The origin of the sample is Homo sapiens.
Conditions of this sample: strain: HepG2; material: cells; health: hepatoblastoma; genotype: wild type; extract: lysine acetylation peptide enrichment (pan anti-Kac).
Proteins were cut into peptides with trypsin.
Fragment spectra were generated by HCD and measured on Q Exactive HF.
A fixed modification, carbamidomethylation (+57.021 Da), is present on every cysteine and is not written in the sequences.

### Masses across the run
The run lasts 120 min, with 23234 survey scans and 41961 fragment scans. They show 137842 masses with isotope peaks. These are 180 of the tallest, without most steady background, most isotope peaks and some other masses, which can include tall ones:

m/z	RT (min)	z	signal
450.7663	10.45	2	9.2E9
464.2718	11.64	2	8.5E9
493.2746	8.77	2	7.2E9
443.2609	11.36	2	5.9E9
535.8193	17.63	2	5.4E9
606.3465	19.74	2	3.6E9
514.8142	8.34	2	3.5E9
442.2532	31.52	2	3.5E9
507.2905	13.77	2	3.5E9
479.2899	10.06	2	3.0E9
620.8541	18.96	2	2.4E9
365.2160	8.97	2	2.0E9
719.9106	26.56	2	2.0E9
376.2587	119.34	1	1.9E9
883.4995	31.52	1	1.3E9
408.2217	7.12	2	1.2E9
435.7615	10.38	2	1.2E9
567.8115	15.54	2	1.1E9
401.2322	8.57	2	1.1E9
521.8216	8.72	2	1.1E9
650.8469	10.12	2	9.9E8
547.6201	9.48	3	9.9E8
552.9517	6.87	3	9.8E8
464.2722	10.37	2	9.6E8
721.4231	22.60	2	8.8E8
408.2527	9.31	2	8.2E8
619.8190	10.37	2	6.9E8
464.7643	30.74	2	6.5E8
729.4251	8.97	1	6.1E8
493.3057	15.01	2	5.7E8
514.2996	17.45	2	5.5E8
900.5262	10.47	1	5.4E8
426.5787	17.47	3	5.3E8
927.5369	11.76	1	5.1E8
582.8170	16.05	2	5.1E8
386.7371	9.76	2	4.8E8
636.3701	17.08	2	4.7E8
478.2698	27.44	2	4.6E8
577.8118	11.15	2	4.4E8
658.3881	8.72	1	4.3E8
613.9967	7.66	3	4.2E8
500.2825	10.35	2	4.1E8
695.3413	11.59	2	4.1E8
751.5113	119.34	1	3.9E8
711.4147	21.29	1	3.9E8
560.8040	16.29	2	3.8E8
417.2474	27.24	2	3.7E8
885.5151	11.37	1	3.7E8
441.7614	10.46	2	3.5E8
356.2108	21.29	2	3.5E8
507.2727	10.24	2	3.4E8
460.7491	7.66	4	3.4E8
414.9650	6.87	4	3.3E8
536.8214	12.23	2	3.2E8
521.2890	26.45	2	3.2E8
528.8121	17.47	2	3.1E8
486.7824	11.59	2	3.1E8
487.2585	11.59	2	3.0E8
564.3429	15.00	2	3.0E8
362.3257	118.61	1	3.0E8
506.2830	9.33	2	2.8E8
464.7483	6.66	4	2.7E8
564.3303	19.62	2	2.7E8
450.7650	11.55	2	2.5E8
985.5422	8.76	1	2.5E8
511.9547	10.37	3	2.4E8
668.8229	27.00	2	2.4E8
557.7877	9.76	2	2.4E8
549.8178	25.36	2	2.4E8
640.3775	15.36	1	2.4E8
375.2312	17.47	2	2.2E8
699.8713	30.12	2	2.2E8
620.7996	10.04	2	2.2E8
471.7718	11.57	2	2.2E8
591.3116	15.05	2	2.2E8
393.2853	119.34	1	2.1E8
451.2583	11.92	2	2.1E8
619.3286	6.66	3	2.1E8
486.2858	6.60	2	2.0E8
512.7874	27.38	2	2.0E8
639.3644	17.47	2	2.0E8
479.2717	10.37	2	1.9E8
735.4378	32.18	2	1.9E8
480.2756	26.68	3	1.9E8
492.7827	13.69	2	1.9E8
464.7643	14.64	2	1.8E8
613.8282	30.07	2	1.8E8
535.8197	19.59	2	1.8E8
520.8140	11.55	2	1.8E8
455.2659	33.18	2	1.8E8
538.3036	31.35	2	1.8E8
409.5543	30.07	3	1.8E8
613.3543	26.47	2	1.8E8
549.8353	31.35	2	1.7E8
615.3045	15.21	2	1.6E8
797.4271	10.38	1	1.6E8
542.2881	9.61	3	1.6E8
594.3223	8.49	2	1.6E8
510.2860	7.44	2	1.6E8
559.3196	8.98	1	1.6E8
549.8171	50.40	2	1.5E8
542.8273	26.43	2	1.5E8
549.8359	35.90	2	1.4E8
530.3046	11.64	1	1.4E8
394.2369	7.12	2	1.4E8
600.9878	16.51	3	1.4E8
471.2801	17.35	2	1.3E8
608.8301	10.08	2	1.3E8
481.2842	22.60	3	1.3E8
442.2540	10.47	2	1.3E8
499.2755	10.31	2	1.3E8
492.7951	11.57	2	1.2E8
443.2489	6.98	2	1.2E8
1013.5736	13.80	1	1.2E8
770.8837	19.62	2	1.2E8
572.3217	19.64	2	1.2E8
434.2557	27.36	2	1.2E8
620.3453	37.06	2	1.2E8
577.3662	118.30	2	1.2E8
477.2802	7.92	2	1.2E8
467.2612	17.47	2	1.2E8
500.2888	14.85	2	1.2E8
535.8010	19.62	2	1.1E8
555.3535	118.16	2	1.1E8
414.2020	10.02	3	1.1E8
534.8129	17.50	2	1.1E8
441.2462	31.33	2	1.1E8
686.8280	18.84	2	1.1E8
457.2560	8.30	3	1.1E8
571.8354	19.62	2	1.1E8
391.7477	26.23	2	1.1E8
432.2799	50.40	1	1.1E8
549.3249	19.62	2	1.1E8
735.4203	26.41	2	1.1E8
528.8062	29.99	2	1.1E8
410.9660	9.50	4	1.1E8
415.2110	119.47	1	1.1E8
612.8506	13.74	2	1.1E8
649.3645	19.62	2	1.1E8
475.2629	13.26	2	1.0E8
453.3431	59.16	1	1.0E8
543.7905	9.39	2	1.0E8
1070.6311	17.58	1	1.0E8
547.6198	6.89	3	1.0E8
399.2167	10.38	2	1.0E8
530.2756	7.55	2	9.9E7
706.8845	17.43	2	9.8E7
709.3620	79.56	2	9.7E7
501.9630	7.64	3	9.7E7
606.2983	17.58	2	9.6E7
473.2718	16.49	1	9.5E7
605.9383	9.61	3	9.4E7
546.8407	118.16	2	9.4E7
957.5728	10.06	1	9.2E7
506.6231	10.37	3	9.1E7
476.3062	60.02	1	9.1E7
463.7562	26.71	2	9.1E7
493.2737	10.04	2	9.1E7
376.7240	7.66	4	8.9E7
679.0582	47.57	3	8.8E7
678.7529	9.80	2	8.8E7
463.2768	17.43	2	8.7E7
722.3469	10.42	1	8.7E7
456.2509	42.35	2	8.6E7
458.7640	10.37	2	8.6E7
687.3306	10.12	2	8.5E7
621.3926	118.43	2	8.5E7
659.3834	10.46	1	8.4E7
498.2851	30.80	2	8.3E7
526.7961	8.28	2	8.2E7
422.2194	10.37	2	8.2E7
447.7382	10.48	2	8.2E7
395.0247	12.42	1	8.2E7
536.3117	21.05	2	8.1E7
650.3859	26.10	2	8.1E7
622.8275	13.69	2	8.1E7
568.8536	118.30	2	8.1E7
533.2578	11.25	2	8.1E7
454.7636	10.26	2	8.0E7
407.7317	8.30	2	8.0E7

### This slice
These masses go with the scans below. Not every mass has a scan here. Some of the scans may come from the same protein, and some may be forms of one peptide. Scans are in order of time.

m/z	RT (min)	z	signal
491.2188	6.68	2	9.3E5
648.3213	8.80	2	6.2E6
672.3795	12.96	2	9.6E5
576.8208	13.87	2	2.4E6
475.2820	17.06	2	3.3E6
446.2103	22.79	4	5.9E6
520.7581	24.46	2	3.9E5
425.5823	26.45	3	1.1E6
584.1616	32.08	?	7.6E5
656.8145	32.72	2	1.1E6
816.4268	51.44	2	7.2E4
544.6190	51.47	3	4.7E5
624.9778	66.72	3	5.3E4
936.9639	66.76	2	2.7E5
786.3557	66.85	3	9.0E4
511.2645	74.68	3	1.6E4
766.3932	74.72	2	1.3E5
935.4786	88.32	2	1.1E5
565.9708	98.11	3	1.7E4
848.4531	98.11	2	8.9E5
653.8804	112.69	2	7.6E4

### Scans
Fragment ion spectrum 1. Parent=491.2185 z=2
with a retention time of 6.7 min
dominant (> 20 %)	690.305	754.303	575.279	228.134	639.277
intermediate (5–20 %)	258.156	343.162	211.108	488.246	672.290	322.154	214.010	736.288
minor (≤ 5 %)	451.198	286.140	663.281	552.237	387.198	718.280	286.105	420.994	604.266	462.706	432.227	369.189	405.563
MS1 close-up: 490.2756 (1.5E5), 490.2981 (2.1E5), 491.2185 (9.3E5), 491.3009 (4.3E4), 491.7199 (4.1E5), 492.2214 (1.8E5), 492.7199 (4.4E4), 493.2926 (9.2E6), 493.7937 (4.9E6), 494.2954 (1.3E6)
Marked peaks:
* 322.15 = y2 +M(ox)R
* 451.20 = y3 +E
* 639.28 = y5 +ST
* 754.30 = y6 +D
* 462.71 = y7++ +K(ac)
* 228.13 = b2 +GK(ac)
* 343.16 = b3 +D
* 258.16 = y2-CH4SO
* 387.20 = y3-CH4SO
* 488.25 = y4-CH4SO
* 575.28 = y5-CH4SO
* 690.31 = y6-CH4SO
* 736.29 = y6-H2O
* 211.11 = b2-NH3
* 286.14 = internal-K(ac)D
Match: GK(ac)DSTEM(ox)R
P(correct): 0.99

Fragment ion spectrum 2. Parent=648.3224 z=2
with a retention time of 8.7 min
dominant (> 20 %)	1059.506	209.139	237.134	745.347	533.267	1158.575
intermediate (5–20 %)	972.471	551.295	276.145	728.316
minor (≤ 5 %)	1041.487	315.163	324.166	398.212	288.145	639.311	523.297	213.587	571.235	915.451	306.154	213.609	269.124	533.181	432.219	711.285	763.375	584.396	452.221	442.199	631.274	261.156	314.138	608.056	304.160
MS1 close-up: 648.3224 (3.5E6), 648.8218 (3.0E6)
Marked peaks:
* 304.16 = y2 +ER
* 432.22 = y3 +Q
* 533.27 = y4 +T
* 745.35 = y6 +PD
* 915.45 = y7 +K(ac)
* 972.47 = y8 +G
* 1059.51 = y9 +S
* 1158.58 = y10 +V
* 237.13 = b2 +HV
* 324.17 = b3 +S
* 551.30 = b5 +GK(ac)
* 763.38 = b7 +PD
* 631.27 = y5-NH3
* 728.32 = y6-NH3
* 1041.49 = y9-H2O
* 306.15 = b3-H2O
* 209.14 = a2
* 523.30 = a5
* 639.31 = prec-H2O++
* 315.16 = internal-SGK(ac)
* 571.24 = internal-PDTQE
Match: HVSGK(ac)PDTQER
P(correct): 0.99

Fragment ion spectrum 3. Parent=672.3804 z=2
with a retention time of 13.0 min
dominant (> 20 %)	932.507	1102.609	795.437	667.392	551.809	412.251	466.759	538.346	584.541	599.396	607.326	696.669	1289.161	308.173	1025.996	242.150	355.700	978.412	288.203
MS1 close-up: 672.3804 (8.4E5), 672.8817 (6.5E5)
Marked peaks:
* 288.20 = y2 +LR
* 538.35 = y4 +HI
* 667.39 = y5 +E
* 795.44 = y6 +Q
* 932.51 = y7 +H
* 466.76 = y7++
* 1102.61 = y8 +K(ac)
* 551.81 = y8++
* 242.15 = b2 +IQ
* 412.25 = b3 +K(ac)
* 607.33 = y9-NH3++
* 308.17 = internal-K(ac)H
Match: IQK(ac)HQEHILR
P(correct): 0.99

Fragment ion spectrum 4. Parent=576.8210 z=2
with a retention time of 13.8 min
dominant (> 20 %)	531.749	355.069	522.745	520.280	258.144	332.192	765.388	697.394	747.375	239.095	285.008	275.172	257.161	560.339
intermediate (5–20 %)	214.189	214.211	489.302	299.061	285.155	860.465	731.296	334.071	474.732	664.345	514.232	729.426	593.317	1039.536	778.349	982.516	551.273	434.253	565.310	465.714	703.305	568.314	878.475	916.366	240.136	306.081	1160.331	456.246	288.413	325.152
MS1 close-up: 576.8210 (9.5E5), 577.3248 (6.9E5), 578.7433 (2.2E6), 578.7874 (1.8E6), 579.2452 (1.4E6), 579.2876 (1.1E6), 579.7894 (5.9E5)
Marked peaks:
* 275.17 = y2 +QK
* 489.30 = y4 +TL
* 560.34 = y5 +A
* 697.39 = y6 +H
* 434.25 = y7++ +K(ac)
* 982.52 = y8 +D
* 1039.54 = y9 +G
* 520.28 = y9++
* 456.25 = b4
* 664.35 = b6 +HA
* 765.39 = b7 +T
* 878.48 = b8 +L
* 257.16 = y2-H2O
* 747.38 = b7-H2O
* 860.47 = b8-H2O
* 258.14 = a3
* 568.31 = prec-NH3++
Match: LGDK(ac)HATLQK
P(correct): 0.99

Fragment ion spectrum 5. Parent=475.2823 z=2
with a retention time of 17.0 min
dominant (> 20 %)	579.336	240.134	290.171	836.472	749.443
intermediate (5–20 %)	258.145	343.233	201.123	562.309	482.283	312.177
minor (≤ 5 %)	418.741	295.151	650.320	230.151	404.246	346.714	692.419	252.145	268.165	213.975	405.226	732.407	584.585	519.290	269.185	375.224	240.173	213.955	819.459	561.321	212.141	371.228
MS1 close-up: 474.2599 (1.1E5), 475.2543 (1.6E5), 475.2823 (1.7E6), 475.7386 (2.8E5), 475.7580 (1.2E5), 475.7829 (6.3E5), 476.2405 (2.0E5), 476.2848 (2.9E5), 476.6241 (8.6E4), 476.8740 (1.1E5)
Marked peaks:
* 312.18 = y2 +HR
* 482.28 = y3 +K(ac)
* 579.34 = y4 +P
* 290.17 = y4++
* 692.42 = y5 +L
* 346.71 = y5++
* 749.44 = y6 +G
* 375.22 = y6++
* 836.47 = y7 +S
* 418.74 = y7++
* 201.12 = b2 +LS
* 258.15 = b3 +G
* 371.23 = b4 +L
* 295.15 = y2-NH3
* 562.31 = y4-NH3
* 240.13 = b3-H2O
* 230.15 = a3
* 343.23 = a4
* 268.17 = internal-PK(ac)
* 405.23 = internal-PK(ac)H
Match: LSGLPK(ac)HR
P(correct): 0.99

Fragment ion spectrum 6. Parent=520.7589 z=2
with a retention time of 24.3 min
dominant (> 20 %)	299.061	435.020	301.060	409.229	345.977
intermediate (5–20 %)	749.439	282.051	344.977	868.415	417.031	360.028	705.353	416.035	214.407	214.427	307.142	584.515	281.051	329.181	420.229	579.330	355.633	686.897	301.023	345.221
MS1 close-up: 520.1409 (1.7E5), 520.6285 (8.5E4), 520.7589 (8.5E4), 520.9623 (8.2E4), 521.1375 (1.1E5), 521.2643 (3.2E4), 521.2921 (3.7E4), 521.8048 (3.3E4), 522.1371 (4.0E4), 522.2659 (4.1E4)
Marked peaks:
* 307.14 = y2 +CK
* 420.23 = y3 +L
* 705.35 = y5 +DK(ac)
* 868.42 = y6 +Y
Match: ATYDK(ac)LCK
P(correct): 0.90

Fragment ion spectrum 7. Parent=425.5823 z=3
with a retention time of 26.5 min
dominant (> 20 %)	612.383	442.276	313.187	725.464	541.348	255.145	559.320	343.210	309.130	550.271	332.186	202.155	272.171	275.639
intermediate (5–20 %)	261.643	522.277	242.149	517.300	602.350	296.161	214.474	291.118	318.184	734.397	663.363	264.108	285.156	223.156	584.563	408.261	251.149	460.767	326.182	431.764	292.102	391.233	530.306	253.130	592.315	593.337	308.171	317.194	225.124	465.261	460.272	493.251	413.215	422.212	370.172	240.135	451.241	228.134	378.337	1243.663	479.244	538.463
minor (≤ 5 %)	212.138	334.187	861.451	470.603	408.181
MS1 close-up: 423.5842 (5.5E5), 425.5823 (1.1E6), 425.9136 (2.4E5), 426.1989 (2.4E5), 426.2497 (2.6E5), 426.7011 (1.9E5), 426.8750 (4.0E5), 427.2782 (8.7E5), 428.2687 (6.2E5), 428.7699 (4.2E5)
Marked peaks:
* 272.17 = y2 +PR
* 343.21 = y3 +A
* 442.28 = y4 +V
* 541.35 = y5 +V
* 612.38 = y6 +A
* 725.46 = y7 +L
* 431.76 = y8++ +H
* 460.27 = y9++ +G
* 517.30 = y10++ +N
* 602.35 = y11++ +K(ac)
* 242.15 = b2 +AK(ac)
* 413.22 = b4 +NG
* 550.27 = b5 +H
* 275.64 = b5++
* 663.36 = b6 +L
* 332.19 = b6++
* 734.40 = b7 +A
* 255.15 = y2-NH3
* 326.18 = y3-NH3
* 225.12 = b2-NH3
* 522.28 = a5
* 223.16 = internal-HL-CO
* 251.15 = internal-HL
* 285.16 = internal-K(ac)N
* 308.17 = internal-GHL
* 309.13 = internal-NGH
* 422.21 = internal-NGHL
Match: AK(ac)NGHLAVVAPR
P(correct): 0.99

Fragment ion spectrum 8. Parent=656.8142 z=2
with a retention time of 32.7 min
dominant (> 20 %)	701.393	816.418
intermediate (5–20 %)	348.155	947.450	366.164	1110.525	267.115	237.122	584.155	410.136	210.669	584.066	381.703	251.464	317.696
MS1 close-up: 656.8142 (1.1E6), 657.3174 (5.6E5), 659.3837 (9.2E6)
Marked peaks:
* 701.39 = y6
* 816.42 = y7 +D
* 947.45 = y8 +M
* 1110.53 = y9 +Y
* 366.16 = b3 +TTY
* 348.16 = b3-H2O
* 410.14 = internal-YMD
Match: TTYMDPTGK(ac)TR
P(correct): 0.90

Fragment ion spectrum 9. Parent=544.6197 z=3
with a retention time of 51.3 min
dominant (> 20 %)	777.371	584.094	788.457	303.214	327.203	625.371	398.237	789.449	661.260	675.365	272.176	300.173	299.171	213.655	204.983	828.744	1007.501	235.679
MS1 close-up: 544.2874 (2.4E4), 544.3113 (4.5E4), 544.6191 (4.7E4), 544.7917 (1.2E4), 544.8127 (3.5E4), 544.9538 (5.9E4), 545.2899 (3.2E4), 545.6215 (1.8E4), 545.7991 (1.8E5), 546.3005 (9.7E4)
Marked peaks:
* 303.21 = y2 +KR
* 777.37 = y6
* 1007.50 = y8 +MV
* 327.20 = b3 +K(ac)GV
* 398.24 = b4 +A
* 625.37 = b6 +IN
* 299.17 = internal-AIN
Match: K(ac)GVAINMVTEEDKR
P(correct): 0.85

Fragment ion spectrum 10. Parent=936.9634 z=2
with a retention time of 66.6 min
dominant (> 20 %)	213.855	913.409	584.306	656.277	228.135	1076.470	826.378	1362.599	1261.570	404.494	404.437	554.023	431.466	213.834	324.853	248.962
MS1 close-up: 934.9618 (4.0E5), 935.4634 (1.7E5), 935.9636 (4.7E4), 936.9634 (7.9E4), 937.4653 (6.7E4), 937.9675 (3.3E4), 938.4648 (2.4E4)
Marked peaks:
* 656.28 = y5
* 826.38 = y7 +GI
* 913.41 = y8 +S
* 1076.47 = y9 +Y
* 1362.60 = y12 +TGQ
* 228.14 = internal-AVG
Match: LAVGK(ac)TGQYSGIYDCAK
P(correct): 0.90

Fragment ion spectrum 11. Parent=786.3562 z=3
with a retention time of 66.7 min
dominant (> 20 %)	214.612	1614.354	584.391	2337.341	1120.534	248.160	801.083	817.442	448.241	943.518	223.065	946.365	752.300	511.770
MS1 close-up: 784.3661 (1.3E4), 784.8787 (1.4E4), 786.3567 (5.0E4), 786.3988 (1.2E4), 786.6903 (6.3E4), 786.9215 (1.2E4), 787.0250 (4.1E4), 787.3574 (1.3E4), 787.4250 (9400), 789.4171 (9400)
Marked peaks:
* 248.16 = y2 +TK
* 448.24 = y4 +AE
* 817.44 = y8
* 752.30 = b6
Match: TK(ac)SDMM(ox)EENIDTSAQAVAETK
P(correct): 0.50
Other contenders: TK(ac)SDM(ox)MEENIDTSAQAVAETK (prob. 0.35)
The peaks do not settle the modification site.

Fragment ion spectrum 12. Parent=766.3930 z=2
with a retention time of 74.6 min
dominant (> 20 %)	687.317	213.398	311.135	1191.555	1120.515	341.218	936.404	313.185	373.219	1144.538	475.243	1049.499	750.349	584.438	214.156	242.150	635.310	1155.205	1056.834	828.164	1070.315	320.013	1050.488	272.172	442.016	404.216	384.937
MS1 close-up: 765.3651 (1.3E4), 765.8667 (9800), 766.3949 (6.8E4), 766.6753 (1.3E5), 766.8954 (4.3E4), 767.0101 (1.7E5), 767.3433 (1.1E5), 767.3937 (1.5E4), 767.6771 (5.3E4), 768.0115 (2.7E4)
Marked peaks:
* 272.17 = y2 +PR
* 373.22 = y3 +T
* 635.31 = y5 +FD
* 750.35 = y6 +D
* 936.40 = y8 +AD
* 1049.50 = y9 +L
* 1120.52 = y10 +A
* 1191.56 = y11 +A
* 341.22 = b3 +AVK(ac)
* 313.19 = internal-K(ac)AA
Match: AVK(ac)AALADDFDTPR
P(correct): 0.90
Other contenders: (ac)-AVKAALADDFDTPR (prob. 0.05)
The peaks do not settle the modification site.

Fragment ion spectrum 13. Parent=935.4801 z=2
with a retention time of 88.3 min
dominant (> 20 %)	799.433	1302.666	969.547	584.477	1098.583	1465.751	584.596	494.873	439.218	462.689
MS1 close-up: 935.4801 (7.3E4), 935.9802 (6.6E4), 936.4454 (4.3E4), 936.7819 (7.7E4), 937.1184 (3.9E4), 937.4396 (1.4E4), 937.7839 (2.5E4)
Marked peaks:
* 799.43 = y7
* 969.55 = y8 +K(ac)
* 1098.58 = y9 +E
* 1302.67 = y11 +GF
* 1465.75 = y12 +Y
Match: GIYAYGFEK(ac)PSAIQQR
P(correct): 0.90

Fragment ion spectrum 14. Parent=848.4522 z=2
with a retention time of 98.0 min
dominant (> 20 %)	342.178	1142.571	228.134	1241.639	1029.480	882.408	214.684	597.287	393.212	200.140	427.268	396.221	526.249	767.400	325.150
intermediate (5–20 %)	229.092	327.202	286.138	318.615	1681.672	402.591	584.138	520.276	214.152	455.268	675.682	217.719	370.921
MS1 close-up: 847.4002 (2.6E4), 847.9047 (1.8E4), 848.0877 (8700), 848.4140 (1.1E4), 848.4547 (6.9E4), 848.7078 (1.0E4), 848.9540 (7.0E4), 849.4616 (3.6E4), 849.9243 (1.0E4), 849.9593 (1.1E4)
Marked peaks:
* 526.25 = y4
* 597.29 = y5 +A
* 767.40 = y6 +K(ac)
* 882.41 = y7 +D
* 1029.48 = y8 +F
* 1142.57 = y9 +L
* 1241.64 = y10 +V
* 228.13 = b2 +LN
* 342.18 = b3 +N
* 455.27 = b4 +L
* 325.15 = b3-NH3
* 200.14 = a2
* 427.27 = a4
* 229.09 = internal-NN
* 286.14 = internal-DK(ac)
* 327.20 = internal-NLV
Match: LNNLVLFDK(ac)ATYDK
P(correct): 0.99

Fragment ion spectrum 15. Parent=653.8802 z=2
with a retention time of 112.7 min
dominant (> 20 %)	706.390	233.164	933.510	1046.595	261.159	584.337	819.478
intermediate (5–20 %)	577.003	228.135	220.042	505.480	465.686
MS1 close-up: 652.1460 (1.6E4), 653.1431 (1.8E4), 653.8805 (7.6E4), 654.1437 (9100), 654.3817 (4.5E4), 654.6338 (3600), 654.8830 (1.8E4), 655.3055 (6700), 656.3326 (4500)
Marked peaks:
* 706.39 = y6
* 819.48 = y7 +L
* 933.51 = y8 +N
* 1046.60 = y9 +L
* 261.16 = b2 +FI
* 584.34 = b5-NH3
* 233.16 = a2
* 228.14 = internal-LN
Match: FILNLPTFSVR
P(correct): 0.90

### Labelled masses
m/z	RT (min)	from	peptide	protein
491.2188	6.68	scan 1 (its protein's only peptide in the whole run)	GK(ac)DSTEM(ox)R	KPNA2 (rests on one peptide)
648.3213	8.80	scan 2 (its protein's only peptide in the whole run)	HVSGK(ac)PDTQER	GON4L (rests on one peptide)
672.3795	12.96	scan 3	IQK(ac)HQEHILR	TRIM28
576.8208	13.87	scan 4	LGDK(ac)HATLQK	TRIM28
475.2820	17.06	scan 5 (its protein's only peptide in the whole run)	LSGLPK(ac)HR	LDHB (rests on one peptide)
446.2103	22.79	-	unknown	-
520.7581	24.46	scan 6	ATYDK(ac)LCK	RPS25
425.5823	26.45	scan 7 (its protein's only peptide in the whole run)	AK(ac)NGHLAVVAPR	MYO1C (rests on one peptide)
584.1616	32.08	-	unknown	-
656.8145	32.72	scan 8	TTYMDPTGK(ac)TR	NUDT5
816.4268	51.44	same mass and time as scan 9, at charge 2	K(ac)GVAINMVTEEDKR	EIF4A1
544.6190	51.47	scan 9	K(ac)GVAINMVTEEDKR	EIF4A1
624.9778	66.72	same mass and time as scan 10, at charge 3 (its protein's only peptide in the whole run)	LAVGK(ac)TGQYSGIYDCAK	SLC25A24 (rests on one peptide)
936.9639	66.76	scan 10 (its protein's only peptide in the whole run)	LAVGK(ac)TGQYSGIYDCAK	SLC25A24 (rests on one peptide)
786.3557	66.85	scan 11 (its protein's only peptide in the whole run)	TK(ac)SDMM(ox)EENIDTSAQAVAETK (site uncertain)	HMGN5 (rests on one peptide)
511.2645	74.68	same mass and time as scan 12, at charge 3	AVK(ac)AALADDFDTPR (site uncertain)	CARS2
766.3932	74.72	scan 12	AVK(ac)AALADDFDTPR (site uncertain)	CARS2
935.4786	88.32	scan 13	GIYAYGFEK(ac)PSAIQQR	EIF4A1 (or a close relative)
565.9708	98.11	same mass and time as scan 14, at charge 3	LNNLVLFDK(ac)ATYDK	RPS25
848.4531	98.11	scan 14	LNNLVLFDK(ac)ATYDK	RPS25
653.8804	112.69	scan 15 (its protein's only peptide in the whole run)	FILNLPTFSVR	PSMB2 (rests on one peptide)

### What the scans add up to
- Scans 3 and 4: 2 peptides of Transcription intermediary factor 1-beta (TRIM28, Q13263). These scans cover residues 263-272 and 338-347 of its 835 residues.
- Scans 6 and 14: 2 peptides of Small ribosomal subunit protein eS25 (RPS25, P62851). These scans cover residues 44-60 of its 125 residues.
- Scans 9 and 13: 2 peptides of Eukaryotic initiation factor 4A-I (EIF4A1, P60842). These scans cover residues 46-61 and 369-382 of its 406 residues. 1 of the peptides could also come from a close relative.